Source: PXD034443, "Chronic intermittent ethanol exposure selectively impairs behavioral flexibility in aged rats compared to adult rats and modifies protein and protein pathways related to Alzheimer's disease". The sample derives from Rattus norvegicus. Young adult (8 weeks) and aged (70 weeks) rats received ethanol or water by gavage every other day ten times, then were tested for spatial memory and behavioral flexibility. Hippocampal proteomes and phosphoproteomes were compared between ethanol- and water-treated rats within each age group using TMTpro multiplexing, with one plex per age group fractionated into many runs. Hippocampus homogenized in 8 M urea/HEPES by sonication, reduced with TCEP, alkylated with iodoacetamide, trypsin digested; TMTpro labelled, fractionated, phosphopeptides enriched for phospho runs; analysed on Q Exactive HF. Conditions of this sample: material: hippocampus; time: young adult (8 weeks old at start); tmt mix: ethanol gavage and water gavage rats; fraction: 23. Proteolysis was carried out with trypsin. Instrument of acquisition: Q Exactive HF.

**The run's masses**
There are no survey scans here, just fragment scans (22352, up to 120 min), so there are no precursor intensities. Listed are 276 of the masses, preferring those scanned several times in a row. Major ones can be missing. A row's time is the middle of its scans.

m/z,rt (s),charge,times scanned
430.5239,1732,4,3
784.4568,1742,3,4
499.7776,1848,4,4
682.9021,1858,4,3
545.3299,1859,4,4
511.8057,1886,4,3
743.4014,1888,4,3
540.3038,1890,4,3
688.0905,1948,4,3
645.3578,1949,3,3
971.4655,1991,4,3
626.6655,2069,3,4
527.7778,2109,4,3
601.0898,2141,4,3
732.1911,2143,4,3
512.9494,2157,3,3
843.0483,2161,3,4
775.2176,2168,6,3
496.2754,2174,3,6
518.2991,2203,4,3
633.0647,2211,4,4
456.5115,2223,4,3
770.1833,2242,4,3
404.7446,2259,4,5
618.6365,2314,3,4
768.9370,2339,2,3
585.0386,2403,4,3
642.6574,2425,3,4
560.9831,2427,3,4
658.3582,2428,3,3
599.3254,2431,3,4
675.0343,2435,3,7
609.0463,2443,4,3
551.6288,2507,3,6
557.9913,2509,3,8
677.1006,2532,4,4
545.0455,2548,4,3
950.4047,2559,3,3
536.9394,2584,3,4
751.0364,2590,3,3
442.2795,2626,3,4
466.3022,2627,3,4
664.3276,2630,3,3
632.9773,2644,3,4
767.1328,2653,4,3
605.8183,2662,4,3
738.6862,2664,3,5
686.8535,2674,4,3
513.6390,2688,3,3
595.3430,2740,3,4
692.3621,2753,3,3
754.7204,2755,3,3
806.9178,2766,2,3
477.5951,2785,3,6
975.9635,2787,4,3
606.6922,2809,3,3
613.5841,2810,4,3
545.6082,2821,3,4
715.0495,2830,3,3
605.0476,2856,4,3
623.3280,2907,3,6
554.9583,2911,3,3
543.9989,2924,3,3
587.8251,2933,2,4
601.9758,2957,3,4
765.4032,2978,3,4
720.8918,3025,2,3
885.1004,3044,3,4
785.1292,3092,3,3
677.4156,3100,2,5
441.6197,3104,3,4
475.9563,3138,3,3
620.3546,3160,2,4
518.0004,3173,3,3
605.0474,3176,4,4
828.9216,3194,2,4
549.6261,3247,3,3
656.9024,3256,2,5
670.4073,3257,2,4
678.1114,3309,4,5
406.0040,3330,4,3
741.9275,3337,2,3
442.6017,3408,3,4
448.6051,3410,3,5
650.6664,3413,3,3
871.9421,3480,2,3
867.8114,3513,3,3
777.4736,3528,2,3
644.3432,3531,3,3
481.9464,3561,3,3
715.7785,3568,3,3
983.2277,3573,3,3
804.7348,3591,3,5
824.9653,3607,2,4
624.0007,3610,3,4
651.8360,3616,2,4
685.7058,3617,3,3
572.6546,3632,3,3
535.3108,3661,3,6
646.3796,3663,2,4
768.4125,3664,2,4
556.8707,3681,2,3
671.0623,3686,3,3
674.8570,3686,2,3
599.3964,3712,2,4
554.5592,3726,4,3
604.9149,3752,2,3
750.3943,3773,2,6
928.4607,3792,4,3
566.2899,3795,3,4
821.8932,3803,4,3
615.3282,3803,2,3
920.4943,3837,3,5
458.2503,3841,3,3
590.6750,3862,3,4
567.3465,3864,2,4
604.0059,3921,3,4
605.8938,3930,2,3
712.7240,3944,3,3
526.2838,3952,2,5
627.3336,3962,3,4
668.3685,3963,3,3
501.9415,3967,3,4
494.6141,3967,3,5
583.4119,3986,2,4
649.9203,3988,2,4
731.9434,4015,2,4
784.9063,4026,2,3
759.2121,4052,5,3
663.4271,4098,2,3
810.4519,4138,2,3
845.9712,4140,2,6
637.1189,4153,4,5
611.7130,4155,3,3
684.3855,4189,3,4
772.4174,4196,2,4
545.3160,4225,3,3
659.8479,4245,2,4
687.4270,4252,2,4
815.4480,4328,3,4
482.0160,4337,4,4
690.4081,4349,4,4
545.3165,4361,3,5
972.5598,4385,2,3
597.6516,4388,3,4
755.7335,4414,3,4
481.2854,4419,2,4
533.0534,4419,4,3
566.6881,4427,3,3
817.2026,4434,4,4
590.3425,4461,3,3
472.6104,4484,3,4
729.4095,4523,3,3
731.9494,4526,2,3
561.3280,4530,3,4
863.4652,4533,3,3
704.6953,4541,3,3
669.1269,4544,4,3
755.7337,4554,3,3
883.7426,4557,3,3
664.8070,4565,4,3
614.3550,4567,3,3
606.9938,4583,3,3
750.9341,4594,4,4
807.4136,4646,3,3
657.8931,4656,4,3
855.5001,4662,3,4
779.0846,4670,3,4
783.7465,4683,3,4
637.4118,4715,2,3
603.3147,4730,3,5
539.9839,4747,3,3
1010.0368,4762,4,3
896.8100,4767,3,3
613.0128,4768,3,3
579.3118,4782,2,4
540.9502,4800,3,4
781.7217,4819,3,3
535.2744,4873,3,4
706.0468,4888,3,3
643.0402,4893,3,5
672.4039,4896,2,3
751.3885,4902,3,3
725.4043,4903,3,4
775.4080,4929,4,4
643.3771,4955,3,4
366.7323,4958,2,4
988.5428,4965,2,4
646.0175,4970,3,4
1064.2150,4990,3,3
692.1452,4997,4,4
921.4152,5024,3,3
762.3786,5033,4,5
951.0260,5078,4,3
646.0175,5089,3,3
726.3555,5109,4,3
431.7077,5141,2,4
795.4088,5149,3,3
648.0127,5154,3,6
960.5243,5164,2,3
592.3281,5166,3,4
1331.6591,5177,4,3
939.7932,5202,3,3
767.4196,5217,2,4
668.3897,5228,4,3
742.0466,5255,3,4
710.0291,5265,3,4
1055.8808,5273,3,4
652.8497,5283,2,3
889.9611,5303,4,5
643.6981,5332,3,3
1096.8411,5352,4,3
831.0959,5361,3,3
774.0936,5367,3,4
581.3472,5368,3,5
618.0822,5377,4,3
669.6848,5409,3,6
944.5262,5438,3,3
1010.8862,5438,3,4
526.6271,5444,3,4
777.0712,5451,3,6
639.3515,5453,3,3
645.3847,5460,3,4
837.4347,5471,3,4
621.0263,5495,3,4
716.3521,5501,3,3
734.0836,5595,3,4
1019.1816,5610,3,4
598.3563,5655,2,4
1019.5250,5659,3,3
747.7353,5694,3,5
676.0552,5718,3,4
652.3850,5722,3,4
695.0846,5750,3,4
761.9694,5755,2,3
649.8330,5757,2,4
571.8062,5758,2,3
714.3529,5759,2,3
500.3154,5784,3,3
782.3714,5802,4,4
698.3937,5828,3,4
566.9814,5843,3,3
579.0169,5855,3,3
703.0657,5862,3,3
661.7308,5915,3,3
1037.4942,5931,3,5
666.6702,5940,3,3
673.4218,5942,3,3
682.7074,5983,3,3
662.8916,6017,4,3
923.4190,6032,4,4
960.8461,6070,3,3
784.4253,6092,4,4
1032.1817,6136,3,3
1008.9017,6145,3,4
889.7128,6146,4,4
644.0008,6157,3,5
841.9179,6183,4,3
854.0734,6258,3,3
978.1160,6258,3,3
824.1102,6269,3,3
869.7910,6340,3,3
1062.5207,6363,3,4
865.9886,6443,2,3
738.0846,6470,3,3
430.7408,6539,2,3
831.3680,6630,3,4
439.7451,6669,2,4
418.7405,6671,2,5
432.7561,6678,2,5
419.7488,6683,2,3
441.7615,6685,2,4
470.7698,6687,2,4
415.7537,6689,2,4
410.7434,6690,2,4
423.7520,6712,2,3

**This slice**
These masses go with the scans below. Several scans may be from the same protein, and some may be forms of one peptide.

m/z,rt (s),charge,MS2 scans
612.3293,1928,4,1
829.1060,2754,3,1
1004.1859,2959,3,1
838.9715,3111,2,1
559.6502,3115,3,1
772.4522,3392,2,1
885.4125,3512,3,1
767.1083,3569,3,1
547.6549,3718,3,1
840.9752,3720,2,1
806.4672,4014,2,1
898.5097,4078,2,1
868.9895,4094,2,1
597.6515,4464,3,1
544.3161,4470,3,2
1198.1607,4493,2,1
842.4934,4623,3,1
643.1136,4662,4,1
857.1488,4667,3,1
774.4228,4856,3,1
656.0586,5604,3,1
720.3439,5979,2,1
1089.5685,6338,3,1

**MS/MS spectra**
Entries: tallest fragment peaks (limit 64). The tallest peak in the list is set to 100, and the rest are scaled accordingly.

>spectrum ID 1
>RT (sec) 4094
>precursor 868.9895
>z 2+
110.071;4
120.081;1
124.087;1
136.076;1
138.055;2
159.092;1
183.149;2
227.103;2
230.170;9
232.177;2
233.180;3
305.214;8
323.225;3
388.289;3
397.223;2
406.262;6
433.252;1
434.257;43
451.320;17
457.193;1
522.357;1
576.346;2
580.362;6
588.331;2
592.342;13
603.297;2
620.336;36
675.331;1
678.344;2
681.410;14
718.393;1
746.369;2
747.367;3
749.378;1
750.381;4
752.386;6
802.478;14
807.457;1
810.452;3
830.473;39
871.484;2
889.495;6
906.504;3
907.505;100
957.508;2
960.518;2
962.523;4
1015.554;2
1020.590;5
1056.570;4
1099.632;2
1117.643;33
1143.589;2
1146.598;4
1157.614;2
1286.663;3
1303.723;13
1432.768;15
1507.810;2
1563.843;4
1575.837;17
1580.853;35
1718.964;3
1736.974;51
Peaks accounted for:
y1: 451.32
y2: 580.36
y3: 681.41
y4: 810.45
y5: 907.51
y6: 1020.59
y7: 1117.64
y8: 1303.72
b1: 434.26
b2: 620.34
b4: 830.47
b6: 1056.57
b7: 1157.61
b8: 1286.66
y5-H2O: 889.50
y7-H2O: 1099.63
a1: 406.26
a2: 592.34
a4: 802.48
precursor: 1736.97
internal PE: 227.10
internal WPI: 397.22
internal PETE: 457.19
immonium W: 159.09
whole tag: 305.21
Candidate: [+304.2071]-EWPIPETEK[+304.2071] (0.99)
Source protein: PNMA family member 2 (Pnma2, D4A068)

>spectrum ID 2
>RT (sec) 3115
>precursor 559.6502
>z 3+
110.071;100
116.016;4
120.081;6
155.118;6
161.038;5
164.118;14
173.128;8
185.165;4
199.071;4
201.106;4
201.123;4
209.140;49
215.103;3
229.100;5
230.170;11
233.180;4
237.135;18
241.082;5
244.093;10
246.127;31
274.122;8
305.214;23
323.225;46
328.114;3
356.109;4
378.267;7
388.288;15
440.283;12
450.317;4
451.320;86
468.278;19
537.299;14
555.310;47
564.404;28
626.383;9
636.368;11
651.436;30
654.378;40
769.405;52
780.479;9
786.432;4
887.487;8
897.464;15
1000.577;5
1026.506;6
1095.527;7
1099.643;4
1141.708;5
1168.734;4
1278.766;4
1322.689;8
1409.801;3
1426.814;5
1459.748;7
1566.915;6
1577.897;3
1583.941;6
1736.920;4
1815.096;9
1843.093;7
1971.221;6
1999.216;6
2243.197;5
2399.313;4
Peaks accounted for:
y1: 451.32
y2: 564.40
y3: 651.44
y4: 780.48
b1: 468.28
b2: 555.31
b3: 654.38
b4: 769.41
b5: 897.46
b6: 1026.51
b2-H2O: 537.30
b3-H2O: 636.37
b7-H2O: 1095.53
a1: 440.28
a3: 626.38
internal SL-CO: 173.13
internal SL: 201.12
internal VD: 215.10
internal DQ: 244.09
whole tag: 305.21
Candidate: [+304.2071]-YSVDQESLK[+304.2071] (0.99)
Source protein: Neurolysin, mitochondrial (Nln, P42676)

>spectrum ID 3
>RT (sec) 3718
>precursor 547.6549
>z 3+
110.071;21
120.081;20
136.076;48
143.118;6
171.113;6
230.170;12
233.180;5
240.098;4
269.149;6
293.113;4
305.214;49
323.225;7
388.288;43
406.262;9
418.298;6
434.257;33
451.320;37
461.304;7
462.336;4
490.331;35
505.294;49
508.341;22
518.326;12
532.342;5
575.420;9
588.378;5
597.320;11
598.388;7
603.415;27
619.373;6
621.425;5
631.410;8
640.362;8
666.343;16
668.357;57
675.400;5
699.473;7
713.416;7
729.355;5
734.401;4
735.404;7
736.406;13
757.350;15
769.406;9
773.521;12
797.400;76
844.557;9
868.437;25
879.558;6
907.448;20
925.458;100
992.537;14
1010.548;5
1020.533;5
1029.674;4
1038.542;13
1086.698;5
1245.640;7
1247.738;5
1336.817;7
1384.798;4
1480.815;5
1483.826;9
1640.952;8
Peaks accounted for: no ion series assigned
Candidate: unidentified

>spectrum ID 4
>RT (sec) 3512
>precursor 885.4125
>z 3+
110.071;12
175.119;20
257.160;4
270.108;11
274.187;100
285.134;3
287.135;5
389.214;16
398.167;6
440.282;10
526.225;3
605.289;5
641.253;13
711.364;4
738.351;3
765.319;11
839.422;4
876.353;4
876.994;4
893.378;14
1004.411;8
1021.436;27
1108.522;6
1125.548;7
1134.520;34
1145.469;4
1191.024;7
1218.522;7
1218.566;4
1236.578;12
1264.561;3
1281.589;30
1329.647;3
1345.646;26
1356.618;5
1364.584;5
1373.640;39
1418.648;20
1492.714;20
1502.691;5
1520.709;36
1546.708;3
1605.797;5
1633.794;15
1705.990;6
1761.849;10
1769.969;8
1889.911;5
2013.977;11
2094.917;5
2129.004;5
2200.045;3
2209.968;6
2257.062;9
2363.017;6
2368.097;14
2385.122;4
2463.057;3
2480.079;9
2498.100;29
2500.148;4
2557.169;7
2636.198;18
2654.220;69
Peaks accounted for:
y1: 175.12
y2: 274.19
y3: 389.21
y5: 605.29
y6: 765.32
y7: 893.38
y8: 1021.44
y9: 1134.52
y10: 1281.59
y11: 1418.65
y12: 1546.71
b8: 1108.52
b9: 1236.58
b10: 1373.64
b11: 1520.71
b12: 1633.79
b13: 1761.85
b14: 1889.91
b18²⁺: 1191.02
y2-NH3: 257.16
y7-NH3: 876.35
y8-NH3: 1004.41
y10-NH3: 1264.56
b9-H2O: 1218.57
b10-NH3: 1356.62
b11-H2O: 1502.69
b18-H2O: 2363.02
a10: 1345.65
a11: 1492.71
a12: 1605.80
precursor: 2654.22
internal HF: 285.13
immonium H: 110.07
Candidate: [+304.2071]-PGDQGADYQHFIQQC[+57.0215]TDDVR (0.99)
Source protein: Coactosin-like protein (Cotl1, B0BNA5)

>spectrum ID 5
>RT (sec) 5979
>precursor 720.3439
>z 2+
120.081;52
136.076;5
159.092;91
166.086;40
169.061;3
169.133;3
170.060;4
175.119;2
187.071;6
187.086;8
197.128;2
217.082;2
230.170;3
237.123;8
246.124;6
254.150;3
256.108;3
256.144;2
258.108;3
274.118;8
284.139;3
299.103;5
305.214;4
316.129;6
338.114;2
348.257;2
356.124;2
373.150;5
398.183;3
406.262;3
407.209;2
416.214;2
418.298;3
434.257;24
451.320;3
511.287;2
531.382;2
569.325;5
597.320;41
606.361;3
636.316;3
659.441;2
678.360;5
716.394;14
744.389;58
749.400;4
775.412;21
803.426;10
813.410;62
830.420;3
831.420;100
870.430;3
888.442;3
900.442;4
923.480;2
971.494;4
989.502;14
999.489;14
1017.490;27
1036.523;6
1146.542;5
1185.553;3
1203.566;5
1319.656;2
Peaks accounted for:
y1: 166.09
y2: 237.12
b1: 434.26
b2: 597.32
b3: 744.39
b4: 831.42
b5: 1017.49
b6: 1146.54
b7: 1203.57
b4-H2O: 813.41
b5-H2O: 999.49
b7-H2O: 1185.55
a1: 406.26
a2: 569.33
a3: 716.39
a4: 803.43
a5: 989.50
internal EG-H2O: 169.06
internal EG: 187.07
internal SW-CO: 246.12
internal SW-H2O: 256.11
internal EGA: 258.11
internal SW: 274.12
internal WE: 316.13
internal WEG: 373.15
immonium F: 120.08
immonium Y: 136.08
immonium W: 159.09
whole tag: 305.21
Candidate: [+304.2071]-EYFSWEGAF (0.99)
Source protein: Elongation factor 1-gamma (Eef1g, Q68FR6)

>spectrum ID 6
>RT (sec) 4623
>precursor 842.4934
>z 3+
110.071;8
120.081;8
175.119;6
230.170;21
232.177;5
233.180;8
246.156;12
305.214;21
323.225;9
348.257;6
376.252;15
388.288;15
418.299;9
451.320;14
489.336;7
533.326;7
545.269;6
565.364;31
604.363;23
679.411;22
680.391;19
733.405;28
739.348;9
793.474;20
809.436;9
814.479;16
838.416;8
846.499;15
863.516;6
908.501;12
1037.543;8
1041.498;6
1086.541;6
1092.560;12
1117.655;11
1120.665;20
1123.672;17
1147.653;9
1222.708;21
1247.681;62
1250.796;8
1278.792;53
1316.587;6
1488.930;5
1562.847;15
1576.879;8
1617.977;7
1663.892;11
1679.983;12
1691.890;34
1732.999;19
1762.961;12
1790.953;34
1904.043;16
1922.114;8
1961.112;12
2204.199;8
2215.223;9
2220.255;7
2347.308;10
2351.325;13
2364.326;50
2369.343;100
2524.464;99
Peaks accounted for:
y1: 451.32
y2: 565.36
y3: 680.39
y4: 793.47
y5: 908.50
y6: 1037.54
y8: 1247.68
y9: 1679.98
y11: 1922.11
b1: 376.25
b2: 489.34
b3: 604.36
b4: 733.41
b6: 1278.79
b8: 1488.93
b9: 1617.98
b10: 1733.00
b12: 1961.11
a1: 348.26
a6: 1250.80
whole tag: 305.21
Candidate: [+304.2071]-ALDEIK[+304.2071]PLEDLN[+0.9840]NK[+304.2071] (0.98)
Source protein: Sodium channel protein type 2 subunit alpha (Scn2a, P04775)

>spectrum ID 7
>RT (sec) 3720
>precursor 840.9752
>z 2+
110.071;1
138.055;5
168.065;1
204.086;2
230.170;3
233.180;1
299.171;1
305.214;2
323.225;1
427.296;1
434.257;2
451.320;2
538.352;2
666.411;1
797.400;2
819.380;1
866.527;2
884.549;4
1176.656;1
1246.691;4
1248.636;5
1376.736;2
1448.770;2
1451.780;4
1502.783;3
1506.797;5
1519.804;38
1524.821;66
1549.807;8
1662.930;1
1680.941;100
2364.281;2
Peaks accounted for:
y1: 451.32
y8: 1176.66
b1: 434.26
b4: 819.38
precursor: 1680.94
whole tag: 305.21
Candidate: [+304.2071]-EAYEAGLIGK[+304.2071], carrying a sodium ion in place of a proton (+21.982 Da) at an undetermined site (0.40)
Source protein: NADH dehydrogenase [ubiquinone] flavoprotein 1, mitochondrial (Ndufv1, A0A8I6ALF5), if the peptide is right

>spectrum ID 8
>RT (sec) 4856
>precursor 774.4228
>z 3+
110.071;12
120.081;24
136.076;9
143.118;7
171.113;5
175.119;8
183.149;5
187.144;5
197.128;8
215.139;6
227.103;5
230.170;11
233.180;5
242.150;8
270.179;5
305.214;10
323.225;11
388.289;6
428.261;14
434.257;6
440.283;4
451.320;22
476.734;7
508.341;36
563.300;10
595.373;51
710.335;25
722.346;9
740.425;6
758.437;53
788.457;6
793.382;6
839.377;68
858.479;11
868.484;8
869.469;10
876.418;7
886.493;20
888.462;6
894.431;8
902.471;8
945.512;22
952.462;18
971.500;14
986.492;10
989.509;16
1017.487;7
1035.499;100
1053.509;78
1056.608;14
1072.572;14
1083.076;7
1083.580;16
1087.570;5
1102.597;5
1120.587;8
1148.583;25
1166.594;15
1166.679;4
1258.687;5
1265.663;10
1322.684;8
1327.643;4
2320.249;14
Peaks accounted for:
y1: 451.32
y2: 508.34
y3: 595.37
y4: 758.44
y5: 886.49
y7: 1056.61
b1: 434.26
b2: 563.30
b3: 710.34
b4: 839.38
b5: 952.46
b6: 1053.51
b7: 1166.59
b8: 1265.66
b9: 1322.68
y4-H2O: 740.43
y5-H2O: 868.48
y5-NH3: 869.47
b5-CH4SO: 888.46
b6-CH4SO: 989.51
b6-H2O: 1035.50
b7-CH4SO: 1102.60
b7-H2O: 1148.58
b9-CH4SO: 1258.69
internal GL-CO: 143.12
internal GL: 171.11
internal LT-CO: 187.14
internal LT-H2O: 197.13
internal LT: 215.14
internal LQ: 242.15
internal LVG: 270.18
immonium Y: 136.08
whole tag: 305.21
Candidate: [+304.2071]-EEM[+15.9949]ELTLVGLQYSGK[+304.2071] (0.99)
Source protein: ADP-ribosylation factor-like protein 8B (Arl8b, Q66HA6)

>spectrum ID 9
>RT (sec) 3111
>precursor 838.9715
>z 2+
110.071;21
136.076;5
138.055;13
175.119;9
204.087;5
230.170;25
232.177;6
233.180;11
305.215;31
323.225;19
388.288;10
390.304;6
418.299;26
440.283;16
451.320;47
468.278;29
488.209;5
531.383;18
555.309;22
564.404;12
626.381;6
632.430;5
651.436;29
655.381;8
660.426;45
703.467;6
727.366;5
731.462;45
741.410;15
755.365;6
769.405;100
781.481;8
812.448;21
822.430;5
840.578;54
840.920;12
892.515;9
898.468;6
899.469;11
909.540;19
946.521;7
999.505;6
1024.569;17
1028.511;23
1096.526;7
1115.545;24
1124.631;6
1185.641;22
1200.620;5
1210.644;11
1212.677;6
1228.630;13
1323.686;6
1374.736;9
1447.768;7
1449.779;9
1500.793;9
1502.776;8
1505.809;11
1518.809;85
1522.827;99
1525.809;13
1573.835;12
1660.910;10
The same neutral mass as scan 2, at another charge and at about the same time. The peaks in common include scan 2's b1, b2, b4, y1, y2 and y3.
Peaks accounted for:
y1: 451.32
y2: 564.40
y3: 651.44
b1: 468.28
b2: 555.31
b4: 769.41
a1: 440.28
a3: 626.38
a4: 741.41
immonium Y: 136.08
whole tag: 305.22
Candidate: [+304.2071]-YSVDQESLK[+304.2071] (0.99)
Source protein: Neurolysin, mitochondrial (Nln, P42676)

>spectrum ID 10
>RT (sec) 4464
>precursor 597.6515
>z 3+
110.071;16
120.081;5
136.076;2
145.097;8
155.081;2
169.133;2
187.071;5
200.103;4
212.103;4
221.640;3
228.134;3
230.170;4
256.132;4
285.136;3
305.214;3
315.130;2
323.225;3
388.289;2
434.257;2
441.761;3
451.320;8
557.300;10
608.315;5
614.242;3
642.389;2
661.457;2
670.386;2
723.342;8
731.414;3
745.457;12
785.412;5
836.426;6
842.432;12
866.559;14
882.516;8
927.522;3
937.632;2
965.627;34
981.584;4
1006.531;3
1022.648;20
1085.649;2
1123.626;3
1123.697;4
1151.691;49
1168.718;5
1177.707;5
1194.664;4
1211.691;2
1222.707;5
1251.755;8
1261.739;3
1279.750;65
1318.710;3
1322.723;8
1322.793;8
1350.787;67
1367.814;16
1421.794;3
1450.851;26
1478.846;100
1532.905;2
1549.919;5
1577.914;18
Peaks accounted for:
y5: 608.32
y6: 723.34
y7: 836.43
y9: 1006.53
b1²⁺: 221.64
b2: 557.30
b3: 670.39
b4: 785.41
b5: 842.43
a3: 642.39
immonium H: 110.07
immonium F: 120.08
whole tag: 305.21
Candidate: [+304.2071]-HDLN[+0.9840]GLIDQAFSR (0.80)
Source protein: Threonine synthase-like 2 (Thnsl2, Q5M7T9), if the peptide is right

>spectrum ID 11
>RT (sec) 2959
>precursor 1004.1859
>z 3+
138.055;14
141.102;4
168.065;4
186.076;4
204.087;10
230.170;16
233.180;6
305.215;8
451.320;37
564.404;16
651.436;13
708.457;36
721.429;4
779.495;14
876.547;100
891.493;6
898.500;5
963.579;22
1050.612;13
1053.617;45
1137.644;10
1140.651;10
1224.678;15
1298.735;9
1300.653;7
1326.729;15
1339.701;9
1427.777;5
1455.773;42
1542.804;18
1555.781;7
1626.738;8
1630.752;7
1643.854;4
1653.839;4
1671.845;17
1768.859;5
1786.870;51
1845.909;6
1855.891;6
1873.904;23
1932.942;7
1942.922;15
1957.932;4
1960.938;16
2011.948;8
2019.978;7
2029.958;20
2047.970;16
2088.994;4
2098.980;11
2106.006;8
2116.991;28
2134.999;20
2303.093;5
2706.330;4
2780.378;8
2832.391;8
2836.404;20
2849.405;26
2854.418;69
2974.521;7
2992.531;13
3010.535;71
Peaks accounted for:
y1: 451.32
y2: 564.40
y3: 651.44
y4: 708.46
y5: 779.50
y6: 876.55
y7: 963.58
y8: 1050.61
y9: 1137.64
y10: 1224.68
y11: 1339.70
y13: 1555.78
y16: 1957.93
b4: 1053.62
b5: 1140.65
b6: 1326.73
b7: 1455.77
b8: 1542.80
b9: 1671.85
b10: 1786.87
b11: 1873.90
b12: 1960.94
b13: 2047.97
b14: 2135.00
b16: 2303.09
b9-H2O: 1653.84
b10-H2O: 1768.86
b11-H2O: 1855.89
b12-H2O: 1942.92
b13-H2O: 2029.96
b14-H2O: 2116.99
a6: 1298.74
a7: 1427.78
a9: 1643.85
a11: 1845.91
a12: 1932.94
a13: 2019.98
precursor: 3010.54
whole tag: 305.22
Candidate: [+304.2071]-SK[+304.2071]NDSWESEDSSSSPAGSLK[+304.2071] (0.99)
Source protein: Similar to human chromosome 8 open reading frame 34 (C5h8orf34, D3ZPH6)

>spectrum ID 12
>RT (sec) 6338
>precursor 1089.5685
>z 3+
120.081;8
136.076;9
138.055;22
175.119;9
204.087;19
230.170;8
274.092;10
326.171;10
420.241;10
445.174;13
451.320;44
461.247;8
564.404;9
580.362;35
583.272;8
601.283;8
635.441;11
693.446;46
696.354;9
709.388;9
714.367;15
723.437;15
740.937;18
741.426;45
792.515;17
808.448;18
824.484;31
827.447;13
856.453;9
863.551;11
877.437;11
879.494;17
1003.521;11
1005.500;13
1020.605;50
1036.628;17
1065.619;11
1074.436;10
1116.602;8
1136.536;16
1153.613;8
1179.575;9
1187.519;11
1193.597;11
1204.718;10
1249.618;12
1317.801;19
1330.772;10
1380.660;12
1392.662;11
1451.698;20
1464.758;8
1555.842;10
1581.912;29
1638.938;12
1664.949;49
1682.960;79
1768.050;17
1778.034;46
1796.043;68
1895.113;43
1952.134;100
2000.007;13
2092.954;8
Peaks accounted for:
y1: 175.12
y4: 461.25
y8: 877.44
y9: 1005.50
y10: 1136.54
y11: 1249.62
y12: 1380.66
y13: 1451.70
b4: 723.44
b5: 824.48
b7: 1020.61
b11: 1330.77
immonium F: 120.08
Candidate: [+304.2071]-ASFITPVPGGVGPMTVAMLMQSTVESAQR (0.90)
Source protein: C-1-tetrahydrofolate synthase, cytoplasmic (Mthfd1, P27653)

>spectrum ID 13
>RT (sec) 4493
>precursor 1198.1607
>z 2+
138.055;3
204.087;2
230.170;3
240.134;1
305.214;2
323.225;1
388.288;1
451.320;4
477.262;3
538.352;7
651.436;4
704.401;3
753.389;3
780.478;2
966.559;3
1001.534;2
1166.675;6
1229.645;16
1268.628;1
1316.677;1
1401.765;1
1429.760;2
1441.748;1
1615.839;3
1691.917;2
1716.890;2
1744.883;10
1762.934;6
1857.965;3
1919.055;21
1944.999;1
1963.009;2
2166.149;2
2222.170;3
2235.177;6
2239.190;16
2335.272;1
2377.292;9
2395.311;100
Peaks accounted for:
y1: 451.32
y2: 538.35
y3: 651.44
y4: 780.48
y5: 966.56
y7: 1166.68
y12: 1691.92
y14: 1919.06
b2: 477.26
b4: 704.40
b7: 1001.53
b9: 1229.65
b10: 1316.68
b11: 1429.76
b12: 1615.84
b13: 1744.88
b14: 1857.97
b15: 1945.00
a11: 1401.77
a13: 1716.89
precursor: 2395.31
whole tag: 305.21
Candidate: [+304.2071]-GDARPAEIDSLWEISK[+304.2071] (0.99)
Source protein: NADH dehydrogenase [ubiquinone] flavoprotein 1, mitochondrial (Ndufv1, A0A8I6ALF5)

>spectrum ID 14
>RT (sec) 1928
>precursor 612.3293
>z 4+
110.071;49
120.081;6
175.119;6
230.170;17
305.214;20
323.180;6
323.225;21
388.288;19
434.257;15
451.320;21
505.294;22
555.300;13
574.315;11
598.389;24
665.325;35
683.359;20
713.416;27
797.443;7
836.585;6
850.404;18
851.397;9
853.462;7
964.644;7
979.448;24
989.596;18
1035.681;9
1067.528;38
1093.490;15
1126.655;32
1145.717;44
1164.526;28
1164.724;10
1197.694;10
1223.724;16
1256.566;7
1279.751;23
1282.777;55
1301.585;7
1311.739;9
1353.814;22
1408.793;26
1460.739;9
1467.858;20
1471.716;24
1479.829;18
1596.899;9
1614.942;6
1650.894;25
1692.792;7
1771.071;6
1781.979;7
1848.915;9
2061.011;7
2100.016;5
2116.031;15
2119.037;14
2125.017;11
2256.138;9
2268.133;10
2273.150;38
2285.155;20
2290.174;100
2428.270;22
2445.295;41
Peaks accounted for:
y1: 451.32
y2: 598.39
y3: 713.42
y4: 1145.72
y5: 1282.78
y6: 1353.81
y7: 1467.86
y8: 1596.90
y10: 1781.98
b1: 434.26
b2: 505.29
b3: 665.33
b5: 850.40
b6: 979.45
b7: 1093.49
b8: 1164.53
b9: 1301.59
b11: 1848.92
immonium H: 110.07
immonium F: 120.08
whole tag: 305.21
Candidate: [+304.2071]-EAC[+57.0215]ANENAHK[+304.2071]DFK[+304.2071] (0.99)
Source protein: RNA-binding protein FXR1 (Fxr1, A0A8I6AM03)
Likely also present: [+304.2071]-K[+304.2071]VQAEDEANGLQTAHAR [z=4] - y1 175.12, y5 555.30, y6 683.36, b2 836.59, y8 853.46, b3 964.64, b4 1035.68, b5 1164.72, b6 1279.75, b7 1408.79, b8 1479.83, b10 1650.89

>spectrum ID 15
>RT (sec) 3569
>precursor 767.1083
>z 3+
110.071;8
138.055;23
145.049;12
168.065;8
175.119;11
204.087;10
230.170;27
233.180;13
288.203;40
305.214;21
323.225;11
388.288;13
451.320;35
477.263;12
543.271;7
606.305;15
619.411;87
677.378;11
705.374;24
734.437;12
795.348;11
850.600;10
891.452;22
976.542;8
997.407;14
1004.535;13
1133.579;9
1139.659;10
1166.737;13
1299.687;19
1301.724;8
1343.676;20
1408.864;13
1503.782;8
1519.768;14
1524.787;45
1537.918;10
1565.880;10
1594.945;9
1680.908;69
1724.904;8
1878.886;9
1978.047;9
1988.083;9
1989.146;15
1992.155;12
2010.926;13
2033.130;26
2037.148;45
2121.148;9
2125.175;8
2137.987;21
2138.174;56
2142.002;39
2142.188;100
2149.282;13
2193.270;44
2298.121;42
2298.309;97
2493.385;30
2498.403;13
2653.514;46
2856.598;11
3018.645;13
Peaks accounted for:
y1: 451.32
y3: 619.41
y4: 734.44
y5: 1166.74
y7: 1408.86
y8: 1594.95
b2: 477.26
b3: 606.31
b4: 705.37
b5: 891.45
b6: 1004.54
b7: 1133.58
b8: 1565.88
b9: 1680.91
a4: 677.38
a6: 976.54
whole tag: 305.21
Candidate: [+304.2071]-GDEVWIEK[+304.2071]DPAK[+304.2071] (0.99)
Source protein: Complement C1q subcomponent subunit A (C1qa, P31720)

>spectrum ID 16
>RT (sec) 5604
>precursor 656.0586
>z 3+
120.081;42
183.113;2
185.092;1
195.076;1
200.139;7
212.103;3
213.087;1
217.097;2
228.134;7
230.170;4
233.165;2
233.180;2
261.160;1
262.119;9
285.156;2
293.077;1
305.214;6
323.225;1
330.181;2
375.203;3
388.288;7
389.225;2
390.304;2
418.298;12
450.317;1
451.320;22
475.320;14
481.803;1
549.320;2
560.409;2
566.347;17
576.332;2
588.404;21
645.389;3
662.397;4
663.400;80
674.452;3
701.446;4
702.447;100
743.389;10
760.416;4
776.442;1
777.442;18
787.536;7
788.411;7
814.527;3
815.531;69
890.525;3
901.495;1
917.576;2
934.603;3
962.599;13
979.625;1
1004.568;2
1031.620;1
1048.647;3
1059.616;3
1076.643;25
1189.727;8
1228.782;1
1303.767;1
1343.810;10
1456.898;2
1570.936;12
Peaks accounted for:
y1: 451.32
y2: 566.35
y3: 663.40
y4: 777.44
y4²⁺: 389.23
y5: 890.53
y6: 1004.57
b1: 418.30
b2: 475.32
b3: 588.40
b4: 702.45
b5: 815.53
b6: 962.60
b7: 1076.64
b8: 1189.73
b9: 1303.77
y2-NH3: 549.32
y3-H2O: 645.39
y4-NH3: 760.42
b7-NH3: 1059.62
a1: 390.30
a3: 560.41
a4: 674.45
a5: 787.54
a6: 934.60
a7: 1048.65
internal PD-CO: 185.09
internal LN-CO: 200.14
internal NP: 212.10
internal PD: 213.09
internal LN: 228.13
internal LF-CO: 233.17
internal LF: 261.16
internal FN: 262.12
internal GLN: 285.16
internal NLF: 375.20
immonium F: 120.08
whole tag: 305.21
Candidate: [+304.2071]-IGLNLFNINPDK[+304.2071] (0.99)
Source protein: IQ motif and SEC7 domain-containing protein 3 (Iqsec3, A6ILC8)

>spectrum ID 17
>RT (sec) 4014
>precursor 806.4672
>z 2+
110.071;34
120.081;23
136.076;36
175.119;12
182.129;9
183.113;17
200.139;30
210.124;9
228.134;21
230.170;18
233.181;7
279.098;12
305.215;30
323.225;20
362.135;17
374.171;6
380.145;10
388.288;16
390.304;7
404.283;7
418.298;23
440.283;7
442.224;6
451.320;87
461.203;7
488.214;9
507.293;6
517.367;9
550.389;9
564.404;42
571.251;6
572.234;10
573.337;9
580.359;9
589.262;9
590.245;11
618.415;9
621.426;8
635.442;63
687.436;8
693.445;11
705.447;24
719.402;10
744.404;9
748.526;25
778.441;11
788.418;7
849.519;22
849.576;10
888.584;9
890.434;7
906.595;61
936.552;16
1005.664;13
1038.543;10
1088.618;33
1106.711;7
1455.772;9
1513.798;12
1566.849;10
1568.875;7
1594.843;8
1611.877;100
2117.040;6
Peaks accounted for:
y1: 451.32
y2: 564.40
y3: 635.44
y4: 748.53
y5: 849.58
y6: 906.60
y7: 1005.66
y8: 1106.71
b2: 228.13
y3-NH3: 618.42
y6-H2O: 888.58
b2-H2O: 210.12
b3-NH3: 374.17
b4-H2O: 488.21
b5-H2O: 589.26
b5-NH3: 590.25
a2: 200.14
internal YD: 279.10
internal YDT-H2O: 362.14
internal YDT: 380.15
immonium Y: 136.08
whole tag: 305.22
Candidate: QVYDTVGTIALK[+304.2071] (0.99)
Source protein: Neurolysin, mitochondrial (Nln, P42676)

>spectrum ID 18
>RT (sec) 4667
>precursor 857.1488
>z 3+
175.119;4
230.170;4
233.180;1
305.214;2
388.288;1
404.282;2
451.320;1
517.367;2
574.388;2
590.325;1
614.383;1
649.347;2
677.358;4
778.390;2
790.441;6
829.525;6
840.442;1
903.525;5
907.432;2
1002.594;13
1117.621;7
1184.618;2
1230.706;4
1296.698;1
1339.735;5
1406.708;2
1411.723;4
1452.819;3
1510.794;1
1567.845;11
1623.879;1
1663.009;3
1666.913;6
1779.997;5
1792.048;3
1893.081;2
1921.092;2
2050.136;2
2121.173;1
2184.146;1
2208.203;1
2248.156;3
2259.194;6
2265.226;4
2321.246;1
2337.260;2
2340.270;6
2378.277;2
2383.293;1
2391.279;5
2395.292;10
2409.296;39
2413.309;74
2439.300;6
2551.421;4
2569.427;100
Peaks accounted for:
y1: 175.12
y5: 590.33
y6: 677.36
y7: 790.44
y8: 903.53
y9: 1002.59
y10: 1117.62
y11: 1230.71
y12: 1663.01
y13: 1792.05
y14: 1921.09
y15: 2050.14
y16: 2121.17
y17: 2208.20
b4: 649.35
b5: 778.39
b6: 907.43
b7: 1339.74
b8: 1452.82
b9: 1567.85
b10: 1666.91
b11: 1780.00
b12: 1893.08
b16-NH3: 2265.23
b17-NH3: 2378.28
precursor: 2569.43
whole tag: 305.21
Candidate: [+304.2071]-GSAEEEK[+304.2071]IDVILSSSQIR (0.99)
Source protein: Spermatogenesis-defective protein 39 homolog (Vipas39, Q5PQN6)

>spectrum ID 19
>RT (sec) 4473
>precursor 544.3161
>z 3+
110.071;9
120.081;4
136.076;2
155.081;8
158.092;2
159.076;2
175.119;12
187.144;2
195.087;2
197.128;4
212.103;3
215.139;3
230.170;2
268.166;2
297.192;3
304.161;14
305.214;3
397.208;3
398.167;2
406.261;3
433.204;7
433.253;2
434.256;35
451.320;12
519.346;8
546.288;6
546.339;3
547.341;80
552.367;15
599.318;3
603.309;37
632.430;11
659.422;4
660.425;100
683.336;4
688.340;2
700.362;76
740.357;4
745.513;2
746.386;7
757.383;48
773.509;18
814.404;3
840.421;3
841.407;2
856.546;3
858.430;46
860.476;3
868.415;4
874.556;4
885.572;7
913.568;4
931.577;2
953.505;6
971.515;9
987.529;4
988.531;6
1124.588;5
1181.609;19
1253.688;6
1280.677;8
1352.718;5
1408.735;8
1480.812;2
Peaks accounted for:
y1: 175.12
y2: 304.16
y3: 433.20
y4: 546.29
y5: 603.31
y6: 700.36
y7: 757.38
y8: 858.43
y9: 971.52
b1: 434.26
b2: 547.34
b3: 660.43
b4: 773.51
b5: 874.56
b6: 931.58
y1-NH3: 158.09
y6-NH3: 683.34
y7-NH3: 740.36
y8-H2O: 840.42
y8-NH3: 841.41
y9-H2O: 953.51
b5-H2O: 856.55
b6-H2O: 913.57
a1: 406.26
a2: 519.35
a3: 632.43
a4: 745.51
internal GP: 155.08
internal TG: 159.08
internal LT-CO: 187.14
internal LT-H2O: 197.13
internal GPG: 212.10
internal LT: 215.14
internal PGL: 268.17
internal PGLE: 397.21
whole tag: 305.21
Candidate: [+304.2071]-ELLLTGPGLEER (0.99)
Source protein: Leucine rich repeat containing 47 (Lrrc47, F1LT49)

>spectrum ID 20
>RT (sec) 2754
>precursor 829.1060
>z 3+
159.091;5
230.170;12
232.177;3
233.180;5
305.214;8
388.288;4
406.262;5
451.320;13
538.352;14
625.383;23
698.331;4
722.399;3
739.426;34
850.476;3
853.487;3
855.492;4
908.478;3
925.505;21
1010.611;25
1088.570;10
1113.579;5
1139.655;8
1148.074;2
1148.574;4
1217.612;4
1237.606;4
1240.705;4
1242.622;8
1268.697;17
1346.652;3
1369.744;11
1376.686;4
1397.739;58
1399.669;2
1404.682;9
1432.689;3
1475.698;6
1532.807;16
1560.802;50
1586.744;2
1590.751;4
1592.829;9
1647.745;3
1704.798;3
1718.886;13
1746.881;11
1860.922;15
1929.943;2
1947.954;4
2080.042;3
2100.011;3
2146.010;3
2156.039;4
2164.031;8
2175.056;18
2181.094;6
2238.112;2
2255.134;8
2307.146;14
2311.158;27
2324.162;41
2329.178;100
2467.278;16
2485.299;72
Peaks accounted for:
y1: 451.32
y2: 538.35
y3: 625.38
y4: 739.43
y5: 925.51
y6: 1088.57
y7: 1217.61
y8: 1346.65
y9: 1475.70
y11: 1647.75
y12: 2080.04
b1: 406.26
b4: 1010.61
b5: 1139.66
b6: 1268.70
b7: 1397.74
b8: 1560.80
b9: 1746.88
b10: 1860.92
b11: 1947.95
y4-NH3: 722.40
y5-NH3: 908.48
b11-H2O: 1929.94
a6: 1240.71
a7: 1369.74
a8: 1532.81
a9: 1718.89
precursor: 2485.30
immonium W: 159.09
whole tag: 305.21
Candidate: [+304.2071]-TK[+304.2071]GDEEEYWNSSK[+304.2071] (0.99)
Source protein: Spermatogenesis-defective protein 39 homolog (Vipas39, Q5PQN6)

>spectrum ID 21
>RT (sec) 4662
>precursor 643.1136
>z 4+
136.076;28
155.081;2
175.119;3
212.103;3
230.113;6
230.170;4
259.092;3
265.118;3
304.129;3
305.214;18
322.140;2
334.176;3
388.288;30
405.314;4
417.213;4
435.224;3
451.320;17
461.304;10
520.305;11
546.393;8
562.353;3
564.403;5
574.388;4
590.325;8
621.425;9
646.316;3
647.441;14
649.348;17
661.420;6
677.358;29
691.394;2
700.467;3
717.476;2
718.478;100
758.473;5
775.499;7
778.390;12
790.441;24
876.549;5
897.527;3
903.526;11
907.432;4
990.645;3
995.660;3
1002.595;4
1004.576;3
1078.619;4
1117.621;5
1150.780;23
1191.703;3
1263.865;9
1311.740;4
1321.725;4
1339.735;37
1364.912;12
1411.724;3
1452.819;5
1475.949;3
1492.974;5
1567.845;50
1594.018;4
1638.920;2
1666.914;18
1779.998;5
The same neutral mass as scan 18, at another charge and at about the same time. Recurring here: that scan's b11, y1, y5, y6, y7, y8, y9 and y10.
Peaks accounted for:
y1: 175.12
y5: 590.33
y6: 677.36
y7: 790.44
y8: 903.53
y9: 1002.60
y10: 1117.62
b3: 520.31
b4: 649.35
b5: 778.39
b6: 907.43
b7: 1339.74
b8: 1452.82
b9: 1567.85
b10: 1666.91
b11: 1780.00
b7-H2O: 1321.73
a7: 1311.74
a10: 1638.92
internal K[+304.2071]ID: 661.42
internal EEK[+304.2071]: 691.39
whole tag: 305.21
Candidate: [+304.2071]-GSAEEEK[+304.2071]IDVILSSSQIR (0.99)
Source protein: Spermatogenesis-defective protein 39 homolog (Vipas39, Q5PQN6)

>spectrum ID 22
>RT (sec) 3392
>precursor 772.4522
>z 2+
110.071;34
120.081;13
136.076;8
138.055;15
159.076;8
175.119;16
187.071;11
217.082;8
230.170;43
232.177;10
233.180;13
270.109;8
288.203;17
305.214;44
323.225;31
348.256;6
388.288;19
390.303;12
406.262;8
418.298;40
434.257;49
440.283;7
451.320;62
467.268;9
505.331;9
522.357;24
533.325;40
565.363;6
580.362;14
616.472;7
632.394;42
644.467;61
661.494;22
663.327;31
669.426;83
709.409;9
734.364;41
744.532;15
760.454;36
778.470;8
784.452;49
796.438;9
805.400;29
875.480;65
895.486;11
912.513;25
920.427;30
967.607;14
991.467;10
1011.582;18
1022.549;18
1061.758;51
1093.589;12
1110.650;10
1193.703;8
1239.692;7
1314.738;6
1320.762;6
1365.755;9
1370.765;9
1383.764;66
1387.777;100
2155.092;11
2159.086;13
Peaks accounted for:
y1: 451.32
y2: 522.36
y3: 669.43
y4: 784.45
y5: 912.51
y6: 1011.58
y7: 1110.65
b1: 434.26
b2: 533.33
b3: 632.39
b4: 760.45
b5: 875.48
b6: 1022.55
b7: 1093.59
y5-NH3: 895.49
a1: 406.26
a2: 505.33
immonium F: 120.08
whole tag: 305.21
Candidate: [+304.2071]-EVVQN[+0.9840]FAK[+304.2071] (0.99)
Source protein: Coactosin-like protein (Cotl1, B0BNA5)

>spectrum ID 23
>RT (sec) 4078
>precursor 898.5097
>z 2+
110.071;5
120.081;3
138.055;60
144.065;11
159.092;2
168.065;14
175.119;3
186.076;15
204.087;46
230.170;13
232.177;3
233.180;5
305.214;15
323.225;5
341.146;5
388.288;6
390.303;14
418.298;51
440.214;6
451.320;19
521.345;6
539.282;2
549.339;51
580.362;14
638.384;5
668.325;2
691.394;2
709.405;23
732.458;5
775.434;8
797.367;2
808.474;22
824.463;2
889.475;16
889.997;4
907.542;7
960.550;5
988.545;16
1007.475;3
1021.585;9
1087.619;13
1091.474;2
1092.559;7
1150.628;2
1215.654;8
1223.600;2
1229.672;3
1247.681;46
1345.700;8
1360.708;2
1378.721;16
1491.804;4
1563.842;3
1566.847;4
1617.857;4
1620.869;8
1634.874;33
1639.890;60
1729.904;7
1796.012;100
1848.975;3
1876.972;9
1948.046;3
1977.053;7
Peaks accounted for:
y1: 451.32
y2: 580.36
y3: 709.41
y4: 808.47
y5: 907.54
y6: 1021.59
y7: 1150.63
y8: 1247.68
y9: 1378.72
b1: 418.30
b2: 549.34
b4: 775.43
b5: 889.48
b6: 988.55
b7: 1087.62
b9: 1345.70
y3-H2O: 691.39
y8-H2O: 1229.67
y9-H2O: 1360.71
a1: 390.30
a2: 521.35
a6: 960.55
precursor-NH3²⁺: 890.00
precursor: 1796.01
internal PEN: 341.15
internal PENV: 440.21
internal PENVV: 539.28
internal PENVVE: 668.33
whole tag: 305.21
Candidate: [+304.2071]-LMPENVVEEK[+304.2071] (0.99)
Source protein: Nuclear receptor binding protein 2 (Nrbp2, D3ZA69)

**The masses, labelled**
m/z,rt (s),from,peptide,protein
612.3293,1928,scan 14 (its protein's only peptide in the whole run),[+304.2071]-EAC[+57.0215]ANENAHK[+304.2071]DFK[+304.2071],Fxr1 (rests on one peptide)
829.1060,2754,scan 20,[+304.2071]-TK[+304.2071]GDEEEYWNSSK[+304.2071],Vipas39
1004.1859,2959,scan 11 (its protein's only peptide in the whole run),[+304.2071]-SK[+304.2071]NDSWESEDSSSSPAGSLK[+304.2071],C5h8orf34 (rests on one peptide)
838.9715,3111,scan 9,[+304.2071]-YSVDQESLK[+304.2071],Nln
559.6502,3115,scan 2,[+304.2071]-YSVDQESLK[+304.2071],Nln
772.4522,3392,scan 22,[+304.2071]-EVVQN[+0.9840]FAK[+304.2071],Cotl1
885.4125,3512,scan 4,[+304.2071]-PGDQGADYQHFIQQC[+57.0215]TDDVR,Cotl1
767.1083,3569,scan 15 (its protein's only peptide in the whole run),[+304.2071]-GDEVWIEK[+304.2071]DPAK[+304.2071],C1qa (rests on one peptide)
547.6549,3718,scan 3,unlabelled,-
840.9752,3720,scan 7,[+304.2071]-EAYEAGLIGK[+304.2071] with a sodium ion in place of a proton (+21.982 Da) (unlocalised) (only a guess),"Ndufv1, if the peptide is right"
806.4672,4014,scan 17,QVYDTVGTIALK[+304.2071],Nln
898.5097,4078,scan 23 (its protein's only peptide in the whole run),[+304.2071]-LMPENVVEEK[+304.2071],Nrbp2 (rests on one peptide)
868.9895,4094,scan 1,[+304.2071]-EWPIPETEK[+304.2071],Pnma2
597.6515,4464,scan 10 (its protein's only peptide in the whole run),[+304.2071]-HDLN[+0.9840]GLIDQAFSR (uncertain),"Thnsl2, if the peptide is right (rests on one peptide)"
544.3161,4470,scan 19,[+304.2071]-ELLLTGPGLEER,Lrrc47
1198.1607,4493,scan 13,[+304.2071]-GDARPAEIDSLWEISK[+304.2071],Ndufv1
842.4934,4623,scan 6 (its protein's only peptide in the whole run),[+304.2071]-ALDEIK[+304.2071]PLEDLN[+0.9840]NK[+304.2071],Scn2a (rests on one peptide)
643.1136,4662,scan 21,[+304.2071]-GSAEEEK[+304.2071]IDVILSSSQIR,Vipas39
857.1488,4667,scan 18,[+304.2071]-GSAEEEK[+304.2071]IDVILSSSQIR,Vipas39
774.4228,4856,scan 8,[+304.2071]-EEM[+15.9949]ELTLVGLQYSGK[+304.2071],Arl8b
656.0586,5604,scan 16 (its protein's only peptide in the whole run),[+304.2071]-IGLNLFNINPDK[+304.2071],Iqsec3 (rests on one peptide)
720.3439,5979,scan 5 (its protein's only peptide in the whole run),[+304.2071]-EYFSWEGAF,Eef1g (rests on one peptide)
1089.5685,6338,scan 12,[+304.2071]-ASFITPVPGGVGPMTVAMLMQSTVESAQR,Mthfd1

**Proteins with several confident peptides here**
- Scans 2, 9 and 17: 2 peptides of Neurolysin, mitochondrial (Nln, P42676). These scans cover residues 70-81 and 373-381 of its 704 residues.
- Scans 4 and 22: 2 peptides of Coactosin-like protein (Cotl1, B0BNA5). These scans cover residues 38-57 and 103-110 of its 142 residues.
- Scans 18, 20 and 21: 2 peptides of Spermatogenesis-defective protein 39 homolog (Vipas39, Q5PQN6). These scans cover residues 4-16 and 440-457 of its 460 residues.